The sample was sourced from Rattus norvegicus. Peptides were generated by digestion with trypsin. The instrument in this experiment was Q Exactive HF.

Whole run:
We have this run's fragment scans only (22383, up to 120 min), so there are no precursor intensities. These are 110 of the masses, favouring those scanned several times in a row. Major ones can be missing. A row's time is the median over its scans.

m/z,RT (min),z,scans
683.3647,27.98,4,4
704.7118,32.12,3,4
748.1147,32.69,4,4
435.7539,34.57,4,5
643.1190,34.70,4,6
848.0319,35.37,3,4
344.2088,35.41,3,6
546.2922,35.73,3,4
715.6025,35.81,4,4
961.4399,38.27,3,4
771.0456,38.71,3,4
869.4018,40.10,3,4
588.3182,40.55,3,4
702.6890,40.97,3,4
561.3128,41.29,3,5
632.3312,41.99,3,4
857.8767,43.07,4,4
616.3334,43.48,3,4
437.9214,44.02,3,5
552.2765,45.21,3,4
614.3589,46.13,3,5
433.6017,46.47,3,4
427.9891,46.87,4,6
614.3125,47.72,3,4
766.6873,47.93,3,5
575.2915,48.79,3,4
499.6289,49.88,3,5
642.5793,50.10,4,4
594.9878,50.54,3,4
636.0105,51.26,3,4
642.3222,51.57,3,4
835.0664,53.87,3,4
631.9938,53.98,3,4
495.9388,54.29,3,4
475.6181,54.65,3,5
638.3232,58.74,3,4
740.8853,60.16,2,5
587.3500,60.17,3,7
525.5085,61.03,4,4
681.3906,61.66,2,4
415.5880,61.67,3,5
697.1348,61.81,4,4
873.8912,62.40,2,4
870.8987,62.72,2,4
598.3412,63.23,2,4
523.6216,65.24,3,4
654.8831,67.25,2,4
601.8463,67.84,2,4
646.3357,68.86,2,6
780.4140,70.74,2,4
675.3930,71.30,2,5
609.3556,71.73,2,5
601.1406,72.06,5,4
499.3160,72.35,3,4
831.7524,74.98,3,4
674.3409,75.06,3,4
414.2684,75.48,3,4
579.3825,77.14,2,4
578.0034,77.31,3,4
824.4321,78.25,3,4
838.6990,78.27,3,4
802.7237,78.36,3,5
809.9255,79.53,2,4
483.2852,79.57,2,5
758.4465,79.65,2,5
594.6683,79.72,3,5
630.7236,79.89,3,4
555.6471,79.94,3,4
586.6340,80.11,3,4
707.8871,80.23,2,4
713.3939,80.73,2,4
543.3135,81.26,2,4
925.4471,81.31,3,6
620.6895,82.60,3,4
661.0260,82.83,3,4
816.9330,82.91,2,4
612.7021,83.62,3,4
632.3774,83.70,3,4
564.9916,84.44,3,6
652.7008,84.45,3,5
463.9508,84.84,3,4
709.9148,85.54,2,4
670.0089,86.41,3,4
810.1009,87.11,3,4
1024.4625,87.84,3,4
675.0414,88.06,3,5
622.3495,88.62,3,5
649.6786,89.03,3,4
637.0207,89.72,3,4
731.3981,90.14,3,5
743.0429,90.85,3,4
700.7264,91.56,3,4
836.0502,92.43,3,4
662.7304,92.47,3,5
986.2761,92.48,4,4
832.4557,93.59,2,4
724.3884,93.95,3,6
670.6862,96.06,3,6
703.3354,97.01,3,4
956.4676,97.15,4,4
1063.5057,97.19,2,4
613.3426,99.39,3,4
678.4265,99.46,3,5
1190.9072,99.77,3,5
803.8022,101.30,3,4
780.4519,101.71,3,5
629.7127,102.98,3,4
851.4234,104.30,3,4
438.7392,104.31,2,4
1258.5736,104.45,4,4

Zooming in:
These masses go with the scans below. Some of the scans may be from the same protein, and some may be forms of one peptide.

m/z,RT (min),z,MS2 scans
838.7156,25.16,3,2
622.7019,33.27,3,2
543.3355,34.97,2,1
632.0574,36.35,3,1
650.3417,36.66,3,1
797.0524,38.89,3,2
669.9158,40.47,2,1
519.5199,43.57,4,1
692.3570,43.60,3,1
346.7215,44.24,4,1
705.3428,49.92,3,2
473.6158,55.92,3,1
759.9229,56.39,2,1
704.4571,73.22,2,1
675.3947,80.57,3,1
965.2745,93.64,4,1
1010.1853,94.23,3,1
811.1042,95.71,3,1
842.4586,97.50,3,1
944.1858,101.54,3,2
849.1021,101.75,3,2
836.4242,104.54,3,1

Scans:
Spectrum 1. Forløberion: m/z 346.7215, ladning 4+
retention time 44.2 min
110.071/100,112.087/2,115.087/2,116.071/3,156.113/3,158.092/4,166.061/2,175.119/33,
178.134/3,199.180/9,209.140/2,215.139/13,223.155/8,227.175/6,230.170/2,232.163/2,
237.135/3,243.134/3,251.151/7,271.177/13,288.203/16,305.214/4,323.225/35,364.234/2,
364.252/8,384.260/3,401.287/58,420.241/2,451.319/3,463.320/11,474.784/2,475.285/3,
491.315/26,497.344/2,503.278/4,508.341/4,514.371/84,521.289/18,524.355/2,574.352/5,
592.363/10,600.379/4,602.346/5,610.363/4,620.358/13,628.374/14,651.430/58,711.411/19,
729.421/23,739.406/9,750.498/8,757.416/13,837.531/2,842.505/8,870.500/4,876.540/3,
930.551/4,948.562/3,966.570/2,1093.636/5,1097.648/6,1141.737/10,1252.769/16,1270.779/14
Fragment assignments: y1 +R at 175.119, y2 +L at 288.203, y3 +I at 401.287, y4 +I at 514.371, y5 +H at 651.430, y6 +V at 750.498, y7 +S at 837.531, y8 +E at 966.570, b5 at 870.500, y1-17 at 158.092, y2-17 at 271.177, y3-17 at 384.260, y4-17 at 497.344, y8-18 at 948.562, y8-18^2 at 474.784, a5 at 842.505, int(II-28) at 199.180, int(VH-28) at 209.140, int(HI-28) at 223.155, int(II) at 227.175, int(VH) at 237.135, int(HI) at 251.151, int(HII) at 364.234, Imm-H at 110.071, Imm-R-17 at 112.087, intact tag at 305.214
Call: [+304.2071]-LESVHIILR (99%)
Source protein: Exportin 7 (Xpo7, F1LQM9)

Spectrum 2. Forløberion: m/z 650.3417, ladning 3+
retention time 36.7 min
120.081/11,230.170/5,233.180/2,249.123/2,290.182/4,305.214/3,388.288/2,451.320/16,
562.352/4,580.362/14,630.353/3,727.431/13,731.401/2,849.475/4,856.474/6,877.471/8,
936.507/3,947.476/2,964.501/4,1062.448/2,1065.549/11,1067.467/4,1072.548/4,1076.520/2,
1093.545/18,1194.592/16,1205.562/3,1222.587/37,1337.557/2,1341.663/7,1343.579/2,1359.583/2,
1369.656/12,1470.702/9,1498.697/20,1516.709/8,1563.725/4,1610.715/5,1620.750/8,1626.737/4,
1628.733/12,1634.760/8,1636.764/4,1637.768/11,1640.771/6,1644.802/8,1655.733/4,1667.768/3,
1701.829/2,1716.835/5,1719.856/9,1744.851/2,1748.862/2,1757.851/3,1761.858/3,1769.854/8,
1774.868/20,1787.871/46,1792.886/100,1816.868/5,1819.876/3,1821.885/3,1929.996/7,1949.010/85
Fragment assignments: y1 +K[+304.2071] at 451.320, y2 +E at 580.362, y3 +F at 727.431, y4 +E at 856.474, y6 +SE at 1072.548, b5 at 877.471, b6 +S at 964.501, b7 +E at 1093.545, b8 +E at 1222.587, b9 +F at 1369.656, b10 +E at 1498.697, y2-18 at 562.352, y10-18 at 1470.702, b3-17 at 630.353, b4-17 at 731.401, b6-17 at 947.476, b7-17 at 1076.520, b8-17 at 1205.562, a5 at 849.475, a6 at 936.507, a7 at 1065.549, a8 at 1194.592, a9 at 1341.663, p at 1949.010, Imm-F at 120.081, intact tag at 305.214
Call: [+304.2071]-RGETESEEFEK[+304.2071] (99%)
Source protein: Non-muscle caldesmon (Cald1, Q62736)

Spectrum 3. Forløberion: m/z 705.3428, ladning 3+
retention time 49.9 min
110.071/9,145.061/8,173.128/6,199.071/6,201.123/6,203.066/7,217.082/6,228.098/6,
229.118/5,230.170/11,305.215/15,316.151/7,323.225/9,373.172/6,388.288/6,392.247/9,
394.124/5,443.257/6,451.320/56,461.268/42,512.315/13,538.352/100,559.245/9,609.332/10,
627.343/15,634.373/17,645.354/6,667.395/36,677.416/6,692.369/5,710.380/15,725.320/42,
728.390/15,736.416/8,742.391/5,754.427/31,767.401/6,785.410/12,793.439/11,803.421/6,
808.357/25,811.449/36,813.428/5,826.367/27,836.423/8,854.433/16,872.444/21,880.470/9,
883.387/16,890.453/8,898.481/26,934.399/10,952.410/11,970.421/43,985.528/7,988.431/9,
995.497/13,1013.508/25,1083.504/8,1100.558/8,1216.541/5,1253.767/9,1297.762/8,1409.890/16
Fragment assignments: y1 +K[+304.2071] at 451.320, y2 +S at 538.352, y3 +E at 667.395, y4 +S at 754.427, y5 +G at 811.449, y6 +S at 898.481, y7 +D at 1013.508, b1 +[+304.2071]-S at 392.247, b2 +S[+79.9663] at 559.245, b7 at 988.431, b9 +LD at 1216.541, y4-18 at 736.416, y5-18 at 793.439, y6-18 at 880.470, y7-18 at 995.497, b2-98 at 461.268, b4-98 at 645.354, b4-18 at 725.320, b5-18 at 826.367, b6-98 at 803.421, b6-18 at 883.387, b7-98 at 890.453, b7-18 at 970.421, b8-18 at 1083.504, int(GS) at 145.061, int(SL-28) at 173.128, int(SE-18) at 199.071, int(SL) at 201.123, int(DS) at 203.066, int(SE) at 217.082, int(LD) at 229.118, int(SLD) at 316.151, int(GSLD) at 373.172, intact tag at 305.215
Call: [+304.2071]-SS[+79.9663]PSTGSLDSGSESK[+304.2071] (98%)
Source protein: Arf-GAP with coiled-coil, ANK repeat and PH domain-containing protein 2 (Acap2, Q5FVC7)

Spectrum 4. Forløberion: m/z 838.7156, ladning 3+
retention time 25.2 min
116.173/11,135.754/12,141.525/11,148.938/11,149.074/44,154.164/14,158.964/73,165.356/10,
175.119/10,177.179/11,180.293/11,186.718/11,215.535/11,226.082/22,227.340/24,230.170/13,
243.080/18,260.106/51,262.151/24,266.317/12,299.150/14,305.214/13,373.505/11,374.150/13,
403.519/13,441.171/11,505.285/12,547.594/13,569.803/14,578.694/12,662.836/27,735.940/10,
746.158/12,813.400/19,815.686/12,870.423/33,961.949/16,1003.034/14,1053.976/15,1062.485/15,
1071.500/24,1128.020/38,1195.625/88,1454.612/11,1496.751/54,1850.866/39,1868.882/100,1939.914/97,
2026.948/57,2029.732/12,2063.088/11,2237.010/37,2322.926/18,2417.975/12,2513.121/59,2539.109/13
Fragment assignments: y1 +R at 175.119, y2 +S at 262.151, y6^2 at 505.285, y7^2 +E at 569.803, y8 +G at 1195.625, y9^2 +E at 662.836, y11 +TA at 1496.751, y12^2 +E at 813.400, y13^2 +N at 870.423, y14 +E at 1868.882, y15 +A at 1939.914, y16 +S at 2026.948, y18^2 +NN at 1128.020, b2 +MQ at 260.106, b3 +N at 374.150, b17^2 at 1062.485, y14-18 at 1850.866, y15-17^2 at 961.949, y18-18 at 2237.010, b2-17 at 243.080, intact tag at 305.214
Call: MQNNSAENETAEGEEK[+304.2071]GESR (99%)
Source protein: Non-muscle caldesmon (Cald1, Q62736)

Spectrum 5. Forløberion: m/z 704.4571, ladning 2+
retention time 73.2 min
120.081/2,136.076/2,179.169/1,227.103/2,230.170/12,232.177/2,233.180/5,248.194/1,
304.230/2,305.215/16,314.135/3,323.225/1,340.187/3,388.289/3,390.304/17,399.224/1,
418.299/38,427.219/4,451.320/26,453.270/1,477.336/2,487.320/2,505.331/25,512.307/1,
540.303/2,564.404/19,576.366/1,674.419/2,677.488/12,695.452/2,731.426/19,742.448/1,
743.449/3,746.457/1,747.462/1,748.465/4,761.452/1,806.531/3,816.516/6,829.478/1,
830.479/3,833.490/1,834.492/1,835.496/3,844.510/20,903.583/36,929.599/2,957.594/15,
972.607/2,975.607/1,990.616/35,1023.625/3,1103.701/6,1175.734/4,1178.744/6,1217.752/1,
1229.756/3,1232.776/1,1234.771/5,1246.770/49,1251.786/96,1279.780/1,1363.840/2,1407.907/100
Fragment assignments: y1 +K[+304.2071] at 451.320, y2 +L at 564.404, y3 +I at 677.488, y4 +E at 806.531, y5 +P at 903.583, y6 +S at 990.616, b1 +[+304.2071]-I at 418.299, b2 +S at 505.331, b4 +PE at 731.426, b5 +I at 844.510, b6 +L at 957.594, y6-18 at 972.607, b2-18 at 487.320, a1 at 390.304, a2 at 477.336, a5 at 816.516, a6 at 929.599, p-18^2 at 695.452, p at 1407.907, int(PE) at 227.103, int(SPE) at 314.135, int(PEI) at 340.187, int(SPEI) at 427.219, int(PEIL) at 453.270, intact tag at 305.215
Call: [+304.2071]-ISPEILK[+304.2071] (60%); or [+304.2071]-LSPELLK[+304.2071] (35%)
I/L variants: identical fragment masses.
Source protein: Rab3 GTPase-activating protein non-catalytic subunit (Rab3gap2, Q5U1Z0)

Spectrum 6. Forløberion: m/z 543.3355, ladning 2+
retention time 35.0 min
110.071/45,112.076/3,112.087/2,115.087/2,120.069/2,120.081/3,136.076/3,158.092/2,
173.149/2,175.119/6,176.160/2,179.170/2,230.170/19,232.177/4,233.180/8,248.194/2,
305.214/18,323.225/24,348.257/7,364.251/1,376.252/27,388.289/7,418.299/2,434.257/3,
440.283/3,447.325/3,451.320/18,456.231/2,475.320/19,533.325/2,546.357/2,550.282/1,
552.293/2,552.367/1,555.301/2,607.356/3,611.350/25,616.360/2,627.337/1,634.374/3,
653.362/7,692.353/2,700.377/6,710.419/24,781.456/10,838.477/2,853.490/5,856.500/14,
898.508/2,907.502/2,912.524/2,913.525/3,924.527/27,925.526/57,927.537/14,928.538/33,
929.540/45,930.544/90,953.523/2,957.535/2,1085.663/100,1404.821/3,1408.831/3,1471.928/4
Fragment assignments: no assignments
Call: unknown

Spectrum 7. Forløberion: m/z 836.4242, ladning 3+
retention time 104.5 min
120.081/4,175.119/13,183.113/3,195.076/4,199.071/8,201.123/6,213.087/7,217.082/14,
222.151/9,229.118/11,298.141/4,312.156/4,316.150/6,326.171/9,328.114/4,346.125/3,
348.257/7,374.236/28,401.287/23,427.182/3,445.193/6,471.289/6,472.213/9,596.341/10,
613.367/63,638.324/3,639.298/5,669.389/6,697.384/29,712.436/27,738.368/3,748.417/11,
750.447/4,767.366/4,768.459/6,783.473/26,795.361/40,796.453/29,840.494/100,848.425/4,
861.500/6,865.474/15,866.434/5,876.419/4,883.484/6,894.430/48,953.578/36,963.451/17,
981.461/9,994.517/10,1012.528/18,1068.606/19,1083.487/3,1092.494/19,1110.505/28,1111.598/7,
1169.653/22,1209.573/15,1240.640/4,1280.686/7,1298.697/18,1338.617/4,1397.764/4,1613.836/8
Fragment assignments: y1 +R at 175.119, y3 +LL at 401.287, y5 +PD at 613.367, y6 +V at 712.436, y7 +A at 783.473, y8 +G at 840.494, y9 +L at 953.578, y10 +D at 1068.606, y11 +T at 1169.653, y12 +E at 1298.697, y13 +V at 1397.764, y15 +SE at 1613.836, b1 +[+304.2071]-S[+79.9663] at 472.213, b4 +PPE at 795.361, b5 +V at 894.430, b6 +S at 981.461, b7 +E at 1110.505, b8 +V at 1209.573, b9 +E at 1338.617, y5-17 at 596.341, y12-18 at 1280.686, b2-98 at 471.289, b4-98 at 697.384, b5-98 at 796.453, b5-18 at 876.419, b6-98 at 883.484, b6-18 at 963.451, b7-98 at 1012.528, b7-18 at 1092.494, b8-98 at 1111.598, b9-98 at 1240.640, a3 at 638.324, a4 at 767.366, a5 at 866.434, int(SE-18) at 199.071, int(EV-28) at 201.123, int(PD) at 213.087, int(SE) at 217.082, int(EV) at 229.118, int(EVS-18) at 298.141, int(VPD) at 312.156, int(EVS) at 316.150, int(PEV) at 326.171, int(ETD-18) at 328.114, int(ETD) at 346.125, int(EVSE) at 445.193, int(PPEVSE) at 639.298
Call: [+304.2071]-S[+79.9663]PPEVSEVETDLGAVPDLLR (99%)
Source protein: Rab3 GTPase-activating protein non-catalytic subunit (Rab3gap2, Q5U1Z0)

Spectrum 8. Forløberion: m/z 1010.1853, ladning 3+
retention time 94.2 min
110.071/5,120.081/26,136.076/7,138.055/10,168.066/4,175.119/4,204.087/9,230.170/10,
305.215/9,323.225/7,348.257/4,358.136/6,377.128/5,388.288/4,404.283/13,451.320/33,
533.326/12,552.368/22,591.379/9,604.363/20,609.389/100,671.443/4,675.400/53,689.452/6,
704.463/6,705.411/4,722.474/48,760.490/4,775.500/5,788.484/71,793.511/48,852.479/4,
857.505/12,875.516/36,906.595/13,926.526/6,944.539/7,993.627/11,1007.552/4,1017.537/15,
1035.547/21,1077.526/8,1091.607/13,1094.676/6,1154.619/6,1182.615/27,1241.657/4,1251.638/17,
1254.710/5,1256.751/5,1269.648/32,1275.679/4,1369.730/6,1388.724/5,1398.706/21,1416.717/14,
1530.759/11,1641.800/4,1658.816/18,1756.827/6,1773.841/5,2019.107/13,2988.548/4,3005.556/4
Fragment assignments: y1 +K[+304.2071] at 451.320, y2 +T at 552.368, y3 +G at 609.389, y4 +I at 722.474, y5 +A at 793.511, y6 +L at 906.595, y7 +S at 993.627, y8 +T at 1094.676, y9 +C[+57.0215] at 1254.710, y10 +D at 1369.730, b1 +[+304.2071]-V at 404.283, b2 +E at 533.326, b3 +A at 604.363, b4 +A at 675.400, b5 +L at 788.484, b6 +S at 875.516, b7 +C[+57.0215] at 1035.547, b8 +F at 1182.615, b9 +S at 1269.648, b10 +F at 1416.717, b11 +N at 1530.759, b12 +Q at 1658.816, b13 +D at 1773.841, y3-18 at 591.379, y4-18 at 704.463, y5-18 at 775.500, b6-18 at 857.505, b7-18 at 1017.537, b9-18 at 1251.638, b10-18 at 1398.706, b12-17 at 1641.800, b13-17 at 1756.827, a5 at 760.490, a7 at 1007.552, a8 at 1154.619, a9 at 1241.657, a10 at 1388.724, int(NQD) at 358.136, Imm-F at 120.081, intact tag at 305.215
Call: [+304.2071]-VEAALSC[+57.0215]FSFNQDC[+57.0215]TSLAIGTK[+304.2071] isolated at M+1 (99%)
Source protein: WD repeat domain, phosphoinositide interacting 1 (Wipi1, A0A8L2Q1U4)

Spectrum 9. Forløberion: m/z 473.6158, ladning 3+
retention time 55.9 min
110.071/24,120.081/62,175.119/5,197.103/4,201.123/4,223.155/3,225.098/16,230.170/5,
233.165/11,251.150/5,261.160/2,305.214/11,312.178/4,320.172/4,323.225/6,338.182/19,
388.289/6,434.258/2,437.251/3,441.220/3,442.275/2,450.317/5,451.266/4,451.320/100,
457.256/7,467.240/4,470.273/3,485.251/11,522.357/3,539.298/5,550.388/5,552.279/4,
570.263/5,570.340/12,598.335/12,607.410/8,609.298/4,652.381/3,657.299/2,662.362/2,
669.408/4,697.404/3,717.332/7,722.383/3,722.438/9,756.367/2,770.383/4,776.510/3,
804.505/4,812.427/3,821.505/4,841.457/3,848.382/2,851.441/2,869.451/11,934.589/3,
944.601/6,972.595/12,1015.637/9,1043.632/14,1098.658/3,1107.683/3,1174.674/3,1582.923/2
Fragment assignments: y1 +K[+304.2071] at 451.320, y2 +V at 550.388, y3 +G at 607.410, y4 +D at 722.438, y5 +V at 821.505, y6 +L at 934.589, b2 +FL at 261.160, b4 +SH at 485.251, b5 +L at 598.335, b6 +V at 697.404, b7 +D at 812.427, b8 +G at 869.451, b4-18 at 467.240, b8-18 at 851.441, a2 at 233.165, a4 at 457.256, a5 at 570.340, a6 at 669.408, a8 at 841.457, int(SH-28) at 197.103, int(LS) at 201.123, int(HL-28) at 223.155, int(SH) at 225.098, int(HL) at 251.150, int(LSH-18) at 320.172, int(LSH) at 338.182, int(SHLV) at 437.251, int(LSHL) at 451.266, Imm-H at 110.071, Imm-F at 120.081, intact tag at 305.214
Call: FLSHLVDGVK[+304.2071] (99%)
Source protein: Exportin 7 (Xpo7, F1LQM9)

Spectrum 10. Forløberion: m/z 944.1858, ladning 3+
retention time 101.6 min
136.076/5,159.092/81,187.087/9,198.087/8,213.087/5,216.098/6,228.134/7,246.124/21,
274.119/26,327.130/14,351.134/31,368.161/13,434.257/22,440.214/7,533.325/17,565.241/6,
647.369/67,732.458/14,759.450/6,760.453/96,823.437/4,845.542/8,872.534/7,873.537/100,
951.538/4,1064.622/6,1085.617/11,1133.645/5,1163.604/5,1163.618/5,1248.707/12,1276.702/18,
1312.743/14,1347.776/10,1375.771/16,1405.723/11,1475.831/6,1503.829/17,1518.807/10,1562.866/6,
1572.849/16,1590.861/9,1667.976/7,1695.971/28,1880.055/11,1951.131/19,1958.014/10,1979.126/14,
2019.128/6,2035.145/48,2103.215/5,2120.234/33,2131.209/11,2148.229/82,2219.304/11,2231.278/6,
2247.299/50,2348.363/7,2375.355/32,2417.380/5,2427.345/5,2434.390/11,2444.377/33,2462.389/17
Fragment assignments: y2 +WY at 368.161, y12 at 1405.723, y13 +L at 1518.807, y17 at 1958.014, b1 +[+304.2071]-E at 434.257, b2 +V at 533.325, b3 +N at 647.369, b4 +L at 760.453, b5 +L at 873.537, b7 +PD at 1085.617, b9 +NL at 1312.743, b12 +LNR at 1695.971, b14 +PS at 1880.055, b15 +V at 1979.126, y4-18 at 565.241, b16-17 at 2019.128, b17-18 at 2131.209, b18-17 at 2231.278, a4 at 732.458, a5 at 845.542, a12 at 1667.976, a15 at 1951.131, int(QS-18) at 198.087, int(PD) at 213.087, int(QS) at 216.098, int(NL) at 228.134, int(SW-28) at 246.124, int(SW) at 274.119, int(PDN) at 327.130, int(LPDN) at 440.214, Imm-Y at 136.076, Imm-W at 159.092
Call: [+304.2071]-EVNLLPDNLLNRPSVGLVQSWY (99%)
Source protein: Protein-serine/threonine kinase (Pdk3, A6IPZ9)

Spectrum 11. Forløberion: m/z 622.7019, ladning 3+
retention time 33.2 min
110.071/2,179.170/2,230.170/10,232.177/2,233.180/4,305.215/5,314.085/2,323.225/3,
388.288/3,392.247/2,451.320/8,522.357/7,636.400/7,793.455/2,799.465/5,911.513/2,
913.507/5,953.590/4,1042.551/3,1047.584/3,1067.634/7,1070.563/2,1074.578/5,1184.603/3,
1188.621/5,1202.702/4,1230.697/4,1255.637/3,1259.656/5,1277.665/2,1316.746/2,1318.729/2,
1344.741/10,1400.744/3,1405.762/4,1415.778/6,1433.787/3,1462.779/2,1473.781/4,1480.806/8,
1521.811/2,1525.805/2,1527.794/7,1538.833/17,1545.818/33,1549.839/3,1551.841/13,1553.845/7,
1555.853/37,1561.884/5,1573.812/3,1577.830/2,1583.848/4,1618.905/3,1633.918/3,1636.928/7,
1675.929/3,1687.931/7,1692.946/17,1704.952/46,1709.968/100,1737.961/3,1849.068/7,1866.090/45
Fragment assignments: y1 +K[+304.2071] at 451.320, y2 +A at 522.357, y3 +N at 636.400, y4 +Y at 799.465, y5 +N at 913.507, y6 +E at 1042.551, b1 +[+304.2071]-S at 392.247, b3 +K[+304.2071]E at 953.590, b4 +N at 1067.634, b5 +Y at 1230.697, b6 +N at 1344.741, b7 +A at 1415.778, a5 at 1202.702, a6 at 1316.746, p at 1866.090, intact tag at 305.215
Call: [+304.2071]-SK[+304.2071]ENYNAK[+304.2071] (90%)
Source protein: F-BAR domain only protein 2 (Fcho2, D3ZYR1)

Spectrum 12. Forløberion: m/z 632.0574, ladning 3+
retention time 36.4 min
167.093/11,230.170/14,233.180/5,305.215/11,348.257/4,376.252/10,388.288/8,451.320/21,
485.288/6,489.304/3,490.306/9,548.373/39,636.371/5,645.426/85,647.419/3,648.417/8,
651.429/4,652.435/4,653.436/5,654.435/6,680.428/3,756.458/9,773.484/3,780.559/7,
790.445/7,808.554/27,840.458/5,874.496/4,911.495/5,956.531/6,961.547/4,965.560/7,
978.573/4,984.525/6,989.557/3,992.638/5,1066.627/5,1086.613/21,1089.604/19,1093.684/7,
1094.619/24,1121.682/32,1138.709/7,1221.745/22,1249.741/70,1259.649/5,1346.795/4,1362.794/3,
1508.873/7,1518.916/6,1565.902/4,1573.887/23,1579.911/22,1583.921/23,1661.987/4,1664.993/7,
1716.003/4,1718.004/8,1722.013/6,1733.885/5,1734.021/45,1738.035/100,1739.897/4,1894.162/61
Fragment assignments: y1 +K[+304.2071] at 451.320, y2 +P at 548.373, y3 +P at 645.426, y4 +Q at 773.484, y6 +SE at 989.557, y7 +P at 1086.613, y8 +K[+304.2071] at 1518.916, b1 +[+304.2071]-A at 376.252, b2 +K[+304.2071] at 808.554, b4 +PS at 992.638, b5 +E at 1121.682, b6 +Q at 1249.741, b7 +P at 1346.795, y4-17 at 756.458, a1 at 348.257, a2 at 780.559, a5 at 1093.684, a6 at 1221.745, p at 1894.162, intact tag at 305.215
Call: [+304.2071]-AK[+304.2071]PSEQPPK[+304.2071] (99%)
Source protein: WASH complex subunit 2 (Washc2, Q80X08)

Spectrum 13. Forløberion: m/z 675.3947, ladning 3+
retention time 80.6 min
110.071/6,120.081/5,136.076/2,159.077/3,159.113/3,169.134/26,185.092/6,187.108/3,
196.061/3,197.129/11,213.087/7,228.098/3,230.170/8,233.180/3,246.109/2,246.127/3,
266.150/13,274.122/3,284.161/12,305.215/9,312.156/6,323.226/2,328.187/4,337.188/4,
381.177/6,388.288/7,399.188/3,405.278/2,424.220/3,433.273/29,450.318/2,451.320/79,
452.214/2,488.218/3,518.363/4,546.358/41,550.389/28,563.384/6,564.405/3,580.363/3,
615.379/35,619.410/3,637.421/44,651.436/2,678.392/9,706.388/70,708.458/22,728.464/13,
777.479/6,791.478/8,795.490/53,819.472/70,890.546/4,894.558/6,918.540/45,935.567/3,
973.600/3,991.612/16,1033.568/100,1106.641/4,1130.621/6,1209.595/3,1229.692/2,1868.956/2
Fragment assignments: y1 +K[+304.2071] at 451.320, y2 +V at 550.389, y3 +S at 637.421, y4 +A at 708.458, y5 +S at 795.490, y6 +V at 894.558, y7 +P at 991.612, y8 +D at 1106.641, b1 +[+304.2071]-Q at 433.273, b2 +I at 546.358, b3 +C[+57.0215] at 706.388, b4 +L at 819.472, b5 +V at 918.540, b6 +D at 1033.568, b7 +P at 1130.621, b8 +V at 1229.692, y3-18 at 619.410, y5-18 at 777.479, y7-18 at 973.600, a1 at 405.278, a2 at 518.363, a3 at 678.392, a4 at 791.478, a5 at 890.546, int(SA) at 159.077, int(VS-28) at 159.113, int(PV-28) at 169.134, int(DP-28) at 185.092, int(VS) at 187.108, int(PV) at 197.129, int(DP) at 213.087, int(SAS-18) at 228.098, int(SAS) at 246.109, int(IC[+57.0215]-28) at 246.127, int(PVS-18) at 266.150, int(IC[+57.0215]) at 274.122, int(PVS) at 284.161, int(VDP) at 312.156, int(LVD) at 328.187, int(DPVS) at 399.188, int(C[+57.0215]LVD) at 488.218, intact tag at 305.215
Call: [+304.2071]-QIC[+57.0215]LVDPVSASVK[+304.2071] (99%)
Source protein: Rab3 GTPase-activating protein non-catalytic subunit (Rab3gap2, Q5U1Z0)

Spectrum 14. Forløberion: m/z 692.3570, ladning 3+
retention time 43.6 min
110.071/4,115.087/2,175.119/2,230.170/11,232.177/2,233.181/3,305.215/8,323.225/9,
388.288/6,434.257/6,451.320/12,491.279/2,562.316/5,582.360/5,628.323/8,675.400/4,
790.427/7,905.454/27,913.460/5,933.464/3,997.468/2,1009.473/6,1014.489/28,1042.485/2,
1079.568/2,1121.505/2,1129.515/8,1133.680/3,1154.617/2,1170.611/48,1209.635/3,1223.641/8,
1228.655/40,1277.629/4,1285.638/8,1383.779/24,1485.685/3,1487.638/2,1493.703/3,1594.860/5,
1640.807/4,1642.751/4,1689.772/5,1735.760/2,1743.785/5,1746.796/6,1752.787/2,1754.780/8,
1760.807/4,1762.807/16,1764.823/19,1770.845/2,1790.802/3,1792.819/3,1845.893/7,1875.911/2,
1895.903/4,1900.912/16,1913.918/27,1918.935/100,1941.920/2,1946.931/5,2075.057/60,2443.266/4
Fragment assignments: y1 +K[+304.2071] at 451.320, y2 +M at 582.360, y5 +DSE at 913.460, y7 +TR at 1170.611, y8 +D at 1285.638, b1 +[+304.2071]-E at 434.257, b2 +G at 491.279, b3 +A at 562.316, b4 +L at 675.400, b5 +D at 790.427, b6 +D at 905.454, b9 +TRD at 1277.629, b11 +SE at 1493.703, p at 2075.057, intact tag at 305.215
Call: [+304.2071]-EGALDDTRDSEMK[+304.2071] (99%)
Source protein: Clusterin (Clu, P05371)

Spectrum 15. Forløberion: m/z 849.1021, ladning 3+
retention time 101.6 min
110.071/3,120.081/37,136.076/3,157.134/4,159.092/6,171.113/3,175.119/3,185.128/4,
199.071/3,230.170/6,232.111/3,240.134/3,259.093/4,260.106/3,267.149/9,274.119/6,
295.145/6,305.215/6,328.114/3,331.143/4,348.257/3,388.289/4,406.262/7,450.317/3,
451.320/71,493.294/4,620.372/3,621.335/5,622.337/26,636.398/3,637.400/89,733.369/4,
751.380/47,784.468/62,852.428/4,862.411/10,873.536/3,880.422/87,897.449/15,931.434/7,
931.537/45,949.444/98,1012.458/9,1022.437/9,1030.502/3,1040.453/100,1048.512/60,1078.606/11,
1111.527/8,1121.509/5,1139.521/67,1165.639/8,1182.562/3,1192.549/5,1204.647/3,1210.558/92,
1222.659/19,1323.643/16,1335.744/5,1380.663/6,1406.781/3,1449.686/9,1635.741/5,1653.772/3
Fragment assignments: y1 +K[+304.2071] at 451.320, y2 +W at 637.400, y3 +F at 784.468, y4 +F at 931.537, y5 +F at 1078.606, y6 +S at 1165.639, y7 +G at 1222.659, y8 +L at 1335.744, y9 +A at 1406.781, b1 +[+304.2071]-T at 406.262, b2 +S at 493.294, b3 +E at 622.337, b4 +E at 751.380, b5 +E at 880.422, b6 +C[+57.0215] at 1040.453, b7 +V at 1139.521, b8 +A at 1210.558, b9 +L at 1323.643, b10 +G at 1380.663, y2-17 at 620.372, y7-18 at 1204.647, b4-18 at 733.369, b5-18 at 862.411, b6-18 at 1022.437, b7-18 at 1121.509, b8-18 at 1192.549, b11-18 at 1449.686, a5 at 852.428, a6 at 1012.458, a7 at 1111.527, a8 at 1182.562, int(AL-28) at 157.134, int(VA) at 171.113, int(AL) at 185.128, int(C[+57.0215]V-28) at 232.111, int(EE) at 259.093, int(C[+57.0215]V) at 260.106, int(FF-28) at 267.149, int(FF) at 295.145, int(C[+57.0215]VA) at 331.143, Imm-F at 120.081, Imm-W at 159.092, intact tag at 305.215
Call: [+304.2071]-TSEEEC[+57.0215]VALGSFFFWK[+304.2071] (99%)
Source protein: Rab3 GTPase-activating protein non-catalytic subunit (Rab3gap2, Q5U1Z0)

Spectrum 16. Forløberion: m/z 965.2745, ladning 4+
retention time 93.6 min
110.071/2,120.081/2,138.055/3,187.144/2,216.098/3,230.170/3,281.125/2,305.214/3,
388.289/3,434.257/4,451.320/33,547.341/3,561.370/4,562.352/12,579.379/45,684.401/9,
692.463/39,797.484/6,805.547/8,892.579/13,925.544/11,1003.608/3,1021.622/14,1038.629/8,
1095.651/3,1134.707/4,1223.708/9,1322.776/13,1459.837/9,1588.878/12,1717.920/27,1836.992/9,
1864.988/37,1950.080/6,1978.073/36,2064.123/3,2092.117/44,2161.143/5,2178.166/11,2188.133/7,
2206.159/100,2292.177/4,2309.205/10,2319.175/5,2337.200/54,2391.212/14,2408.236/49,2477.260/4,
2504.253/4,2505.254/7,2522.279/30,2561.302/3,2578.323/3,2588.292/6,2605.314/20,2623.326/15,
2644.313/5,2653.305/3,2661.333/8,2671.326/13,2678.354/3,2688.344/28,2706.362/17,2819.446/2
Fragment assignments: y1 +K[+304.2071] at 451.320, y2 +Q at 579.379, y3 +I at 692.463, y4 +L at 805.547, y5 +S at 892.579, y6 +E at 1021.622, y7 +I at 1134.707, b1 +[+304.2071]-E at 434.257, b2 +I at 547.341, b3 +H at 684.401, b4 +L at 797.484, b5 +Q at 925.544, b6 +I at 1038.629, b7 +G at 1095.651, b8 +Q at 1223.708, b9 +V at 1322.776, b10 +H at 1459.837, b11 +E at 1588.878, b12 +E at 1717.920, b13 +F at 1864.988, b14 +I at 1978.073, b15 +N at 2092.117, b16 +N at 2206.159, b17 +M at 2337.200, b18 +A at 2408.236, b19 +N at 2522.279, b20 +T at 2623.326, y2-18 at 561.370, y2-17 at 562.352, y6-18 at 1003.608, b16-18 at 2188.133, b17-18 at 2319.175, b18-17 at 2391.212, b19-18 at 2504.253, b19-17 at 2505.254, b20-18 at 2605.314, b21-18 at 2706.362, b22-18 at 2819.446, a13 at 1836.992, a14 at 1950.080, a15 at 2064.123, a16 at 2178.166, a17 at 2309.205, int(NT) at 216.098, Imm-H at 110.071, Imm-F at 120.081, intact tag at 305.214
Call: [+304.2071]-EIHLQIGQVHEEFINNMANTTIESLIQK[+304.2071] (99%)
Source protein: F-BAR domain only protein 2 (Fcho2, D3ZYR1)

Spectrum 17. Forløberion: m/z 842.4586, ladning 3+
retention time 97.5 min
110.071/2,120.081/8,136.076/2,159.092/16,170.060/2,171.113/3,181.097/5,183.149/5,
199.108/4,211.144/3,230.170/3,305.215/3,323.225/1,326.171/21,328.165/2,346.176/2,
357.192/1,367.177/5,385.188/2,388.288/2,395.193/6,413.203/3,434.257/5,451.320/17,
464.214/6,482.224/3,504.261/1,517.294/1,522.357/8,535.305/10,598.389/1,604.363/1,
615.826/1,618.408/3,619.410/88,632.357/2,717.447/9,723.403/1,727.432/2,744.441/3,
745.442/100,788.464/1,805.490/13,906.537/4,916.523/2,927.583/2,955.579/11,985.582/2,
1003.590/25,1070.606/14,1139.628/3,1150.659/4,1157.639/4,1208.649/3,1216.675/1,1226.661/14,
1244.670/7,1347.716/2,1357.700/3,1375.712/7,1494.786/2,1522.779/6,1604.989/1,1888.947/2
Fragment assignments: y1 +K[+304.2071] at 451.320, y2 +A at 522.357, y3 +P at 619.410, y4 +W at 805.490, y5 +T at 906.537, y6 +P at 1003.590, y7 +F at 1150.659, b1 +[+304.2071]-E at 434.257, b2 +T at 535.305, b3 +P at 632.357, b4 +L at 745.442, b6 +PI at 955.579, b7 +D at 1070.606, b8 +S at 1157.639, b9 +S at 1244.670, b10 +M at 1375.712, b11 +F at 1522.779, y4-17 at 788.464, y6-18 at 985.582, b2-18 at 517.294, b4-18 at 727.432, b8-18 at 1139.628, b9-18 at 1226.661, b10-18 at 1357.700, b14-18 at 1888.947, a3 at 604.363, a4 at 717.447, a6 at 927.583, a9 at 1216.675, a10 at 1347.716, a11 at 1494.786, int(TP-28) at 171.113, int(TP-18) at 181.097, int(PL-28) at 183.149, int(TP) at 199.108, int(PL) at 211.144, int(PID) at 326.171, int(FPT-18) at 328.165, int(FPT) at 346.176, int(PTW-18) at 367.177, int(PTW) at 385.188, int(PIDS) at 413.203, Imm-F at 120.081, Imm-W at 159.092, intact tag at 305.215
Call: [+304.2071]-ETPLPIDSSMFPTWPAK[+304.2071] (99%)
Source protein: Protein kinase domain-containing protein (AABR07040938.1, A0ABK0LRM0)

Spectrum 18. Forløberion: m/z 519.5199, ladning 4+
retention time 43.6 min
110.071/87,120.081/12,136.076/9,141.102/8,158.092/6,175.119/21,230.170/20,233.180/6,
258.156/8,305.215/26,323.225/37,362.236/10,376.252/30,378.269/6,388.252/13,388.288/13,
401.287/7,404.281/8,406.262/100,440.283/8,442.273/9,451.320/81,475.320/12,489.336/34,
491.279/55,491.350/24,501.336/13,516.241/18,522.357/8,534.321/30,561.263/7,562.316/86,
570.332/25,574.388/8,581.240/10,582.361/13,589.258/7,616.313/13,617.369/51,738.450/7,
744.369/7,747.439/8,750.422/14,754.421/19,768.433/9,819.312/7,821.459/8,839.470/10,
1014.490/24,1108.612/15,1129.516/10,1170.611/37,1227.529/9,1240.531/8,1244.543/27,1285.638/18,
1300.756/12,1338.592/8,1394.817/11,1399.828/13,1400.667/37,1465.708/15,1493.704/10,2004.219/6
Same neutral mass as scan 14, at another charge and at about the same time. The peaks in common include that scan's b2, b3, b11, y1, y2, y7 and y8.
Fragment assignments: y1 +K[+304.2071] at 451.320, y2 +M at 582.361, y7 at 1170.611, y8 +D at 1285.638, y9 +D at 1400.667, b2 +[+304.2071]-EG at 491.279, b3 +A at 562.316, b11 at 1493.704, a1 at 406.262, a3 at 534.321, a11 at 1465.708, intact tag at 305.215
Call: [+304.2071]-EGALDDTRDSEMK[+304.2071] (98%)
Source protein: Clusterin (Clu, P05371)

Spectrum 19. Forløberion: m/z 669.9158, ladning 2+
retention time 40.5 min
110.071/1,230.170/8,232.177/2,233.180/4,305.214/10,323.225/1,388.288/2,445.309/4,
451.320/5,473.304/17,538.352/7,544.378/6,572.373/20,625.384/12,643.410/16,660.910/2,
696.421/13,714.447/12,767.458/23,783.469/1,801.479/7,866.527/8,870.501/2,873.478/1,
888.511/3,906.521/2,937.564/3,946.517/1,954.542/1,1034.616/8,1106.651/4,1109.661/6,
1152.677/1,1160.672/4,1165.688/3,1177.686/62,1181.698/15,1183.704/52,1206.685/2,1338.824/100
Fragment assignments: y1 +K[+304.2071] at 451.320, y2 +S at 538.352, y3 +S at 625.384, y4 +A at 696.421, y5 +A at 767.458, y6 +V at 866.527, y7 +A at 937.564, b2 +[+304.2071]-PA at 473.304, b3 +V at 572.373, b4 +A at 643.410, b5 +A at 714.447, b6 +S at 801.479, b7 +S at 888.511, b6-18 at 783.469, b7-18 at 870.501, a2 at 445.309, a3 at 544.378, p-18^2 at 660.910, p at 1338.824, intact tag at 305.214
Call: [+304.2071]-PAVAASSK[+304.2071] (99%)
Source protein: Cytochrome b-c1 complex subunit 7 (Uqcrb, K3W4V0)

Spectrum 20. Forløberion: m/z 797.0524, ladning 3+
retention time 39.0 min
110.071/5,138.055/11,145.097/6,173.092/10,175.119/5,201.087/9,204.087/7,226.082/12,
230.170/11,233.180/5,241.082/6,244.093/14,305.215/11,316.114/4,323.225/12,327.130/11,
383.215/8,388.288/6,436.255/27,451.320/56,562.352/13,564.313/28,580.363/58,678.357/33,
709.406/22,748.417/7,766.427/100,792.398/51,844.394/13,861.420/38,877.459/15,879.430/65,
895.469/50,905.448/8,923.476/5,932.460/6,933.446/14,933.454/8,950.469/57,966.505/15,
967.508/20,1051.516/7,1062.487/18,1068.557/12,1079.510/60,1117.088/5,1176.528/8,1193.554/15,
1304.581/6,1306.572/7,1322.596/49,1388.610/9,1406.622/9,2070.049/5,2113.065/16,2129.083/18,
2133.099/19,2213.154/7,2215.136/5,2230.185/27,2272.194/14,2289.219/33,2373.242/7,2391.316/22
Fragment assignments: y1 +K[+304.2071] at 451.320, y2 +E at 580.363, y3 +E at 709.406, y4 +G at 766.427, y5 +E at 895.469, y6 +A at 966.505, b1 +[+304.2071]-M at 436.255, b2 +Q at 564.313, b3 +N at 678.357, b4 +N at 792.398, b5 +S at 879.430, b6 +A at 950.469, b7 +E at 1079.510, b8 +N at 1193.554, b9 +E at 1322.596, y2-18 at 562.352, y4-18 at 748.417, y5-18 at 877.459, b5-18 at 861.420, b6-18 at 932.460, b6-17 at 933.446, b7-17 at 1062.487, b8-17 at 1176.528, b9-18 at 1304.581, b10-17 at 1406.622, a7 at 1051.516, int(TA-28) at 145.097, int(TA) at 173.092, int(AE) at 201.087, int(EN-18) at 226.082, int(EN) at 244.093, int(EGE) at 316.114, intact tag at 305.215
Call: [+304.2071]-MQNNSAENETAEGEEK[+304.2071] (99%)
Source protein: Non-muscle caldesmon (Cald1, Q62736)

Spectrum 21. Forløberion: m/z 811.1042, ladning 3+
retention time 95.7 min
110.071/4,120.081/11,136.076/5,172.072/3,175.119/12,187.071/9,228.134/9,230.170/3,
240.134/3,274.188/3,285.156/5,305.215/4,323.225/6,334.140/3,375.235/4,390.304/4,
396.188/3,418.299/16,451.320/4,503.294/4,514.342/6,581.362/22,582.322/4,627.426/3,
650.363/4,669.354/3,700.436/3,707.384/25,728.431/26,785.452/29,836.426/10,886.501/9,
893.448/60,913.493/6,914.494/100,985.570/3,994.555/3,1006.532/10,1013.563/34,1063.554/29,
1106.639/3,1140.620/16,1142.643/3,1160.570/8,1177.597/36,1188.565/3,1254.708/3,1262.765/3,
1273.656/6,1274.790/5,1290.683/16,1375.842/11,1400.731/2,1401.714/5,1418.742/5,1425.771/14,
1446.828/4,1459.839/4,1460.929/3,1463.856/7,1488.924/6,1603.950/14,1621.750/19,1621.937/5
Fragment assignments: y1 +R at 175.119, y2 +V at 274.188, y3 +T at 375.235, y4 +Q at 503.294, y5 +F at 650.363, y6 +G at 707.384, y7 +E at 836.426, y8 +G at 893.448, y9 +L at 1006.532, y10 +G at 1063.554, y11 +N at 1177.597, y12 +L at 1290.683, y13 +Q at 1418.742, b1 +[+304.2071]-I at 418.299, b2 +Y at 581.362, b3 +F at 728.431, b4 +G at 785.452, b5 +E at 914.494, b6 +V at 1013.563, b8 +QL at 1254.708, b10 +NG at 1425.771, y11-17 at 1160.570, y12-17 at 1273.656, y13-18 at 1400.731, y13-17 at 1401.714, a1 at 390.304, a3 at 700.436, a5 at 886.501, a6 at 985.570, int(NG) at 172.072, int(GE) at 187.071, int(VQ) at 228.134, int(LNG) at 285.156, int(FGE) at 334.140, Imm-F at 120.081, Imm-Y at 136.076, intact tag at 305.215
Call: [+304.2071]-IYFGEVQLNGLGEGFQTVR (99%)
Source protein: Autophagy-related protein 13 (Atg13, A0A8I5Y5V4)

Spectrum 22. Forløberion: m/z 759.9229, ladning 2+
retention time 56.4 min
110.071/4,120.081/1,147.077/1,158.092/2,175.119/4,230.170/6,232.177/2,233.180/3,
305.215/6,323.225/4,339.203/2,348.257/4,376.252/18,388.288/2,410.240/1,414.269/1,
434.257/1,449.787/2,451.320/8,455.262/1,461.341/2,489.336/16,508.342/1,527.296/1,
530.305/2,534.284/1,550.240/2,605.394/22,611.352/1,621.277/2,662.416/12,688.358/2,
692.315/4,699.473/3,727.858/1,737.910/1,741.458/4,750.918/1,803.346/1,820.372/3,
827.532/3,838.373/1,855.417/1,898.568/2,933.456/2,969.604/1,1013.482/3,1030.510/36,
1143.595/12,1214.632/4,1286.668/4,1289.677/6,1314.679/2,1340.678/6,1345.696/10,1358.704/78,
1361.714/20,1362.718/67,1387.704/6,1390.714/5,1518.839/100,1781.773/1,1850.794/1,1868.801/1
Fragment assignments: y1 +R at 175.119, y5 at 550.240, y6 +A at 621.277, y7 +A at 692.315, y8 +Q at 820.372, y9 +L at 933.456, y10 +P at 1030.510, y11 +L at 1143.595, b1 +[+304.2071]-A at 376.252, b2 +L at 489.336, b4 +PL at 699.473, b5 +Q at 827.532, b6 +A at 898.568, b7 +A at 969.604, y1-17 at 158.092, y8-17 at 803.346, y10-17 at 1013.482, a1 at 348.257, a2 at 461.341, p-18^2 at 750.918, p at 1518.839, int(PLQ) at 339.203, int(PLQA) at 410.240, intact tag at 305.215
Call: [+304.2071]-ALPLQAAGC[+57.0215]TGR (99%)
Source protein: T-box brain transcription factor 1 (Tbr1, D4A6N8)

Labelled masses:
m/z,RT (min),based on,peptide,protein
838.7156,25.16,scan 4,MQNNSAENETAEGEEK[+304.2071]GESR,Cald1
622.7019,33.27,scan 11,[+304.2071]-SK[+304.2071]ENYNAK[+304.2071],Fcho2
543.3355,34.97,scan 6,unknown,-
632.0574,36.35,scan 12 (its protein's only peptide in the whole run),[+304.2071]-AK[+304.2071]PSEQPPK[+304.2071],Washc2 (rests on one peptide)
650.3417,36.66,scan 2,[+304.2071]-RGETESEEFEK[+304.2071],Cald1
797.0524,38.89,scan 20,[+304.2071]-MQNNSAENETAEGEEK[+304.2071],Cald1
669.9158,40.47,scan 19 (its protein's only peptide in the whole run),[+304.2071]-PAVAASSK[+304.2071],Uqcrb (rests on one peptide)
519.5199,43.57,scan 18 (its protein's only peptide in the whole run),[+304.2071]-EGALDDTRDSEMK[+304.2071],Clu (rests on one peptide)
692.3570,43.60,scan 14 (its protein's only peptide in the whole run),[+304.2071]-EGALDDTRDSEMK[+304.2071],Clu (rests on one peptide)
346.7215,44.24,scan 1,[+304.2071]-LESVHIILR,Xpo7
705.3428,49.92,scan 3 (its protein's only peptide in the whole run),[+304.2071]-SS[+79.9663]PSTGSLDSGSESK[+304.2071],Acap2 (rests on one peptide)
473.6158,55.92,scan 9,FLSHLVDGVK[+304.2071],Xpo7
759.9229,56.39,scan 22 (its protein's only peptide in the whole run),[+304.2071]-ALPLQAAGC[+57.0215]TGR,Tbr1 (rests on one peptide)
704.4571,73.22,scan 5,[+304.2071]-ISPEILK[+304.2071] (I or L uncertain),Rab3gap2
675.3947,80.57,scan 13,[+304.2071]-QIC[+57.0215]LVDPVSASVK[+304.2071],Rab3gap2
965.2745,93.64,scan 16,[+304.2071]-EIHLQIGQVHEEFINNMANTTIESLIQK[+304.2071],Fcho2
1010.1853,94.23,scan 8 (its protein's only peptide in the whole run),[+304.2071]-VEAALSC[+57.0215]FSFNQDC[+57.0215]TSLAIGTK[+304.2071] isolated at M+1,Wipi1 (rests on one peptide)
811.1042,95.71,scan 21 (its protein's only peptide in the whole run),[+304.2071]-IYFGEVQLNGLGEGFQTVR,Atg13 (rests on one peptide)
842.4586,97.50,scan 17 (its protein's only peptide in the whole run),[+304.2071]-ETPLPIDSSMFPTWPAK[+304.2071],Protein kinase domain-containing protein (A0ABK0LRM0) (rests on one peptide)
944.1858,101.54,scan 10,[+304.2071]-EVNLLPDNLLNRPSVGLVQSWY,Pdk3
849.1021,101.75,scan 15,[+304.2071]-TSEEEC[+57.0215]VALGSFFFWK[+304.2071],Rab3gap2
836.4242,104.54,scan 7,[+304.2071]-S[+79.9663]PPEVSEVETDLGAVPDLLR,Rab3gap2

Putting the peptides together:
- Scans 1 and 9: 2 peptides of Exportin 7 (Xpo7, F1LQM9). These scans cover residues 304-313 and 419-427 of its 1088 residues.
- Scans 2, 4 and 20: 3 peptides of Non-muscle caldesmon (Cald1, Q62736). These scans cover residues 131-150 and 282-292 of its 531 residues.
- Scans 5, 7, 13 and 15: 4 peptides of Rab3 GTPase-activating protein non-catalytic subunit (Rab3gap2, Q5U1Z0). These scans cover residues 519-531, 727-742, 949-955 and 976-995 of its 1386 residues.
- Scans 11 and 16: 2 peptides of F-BAR domain only protein 2 (Fcho2, D3ZYR1). These scans cover residues 139-146 and 226-253 of its 809 residues.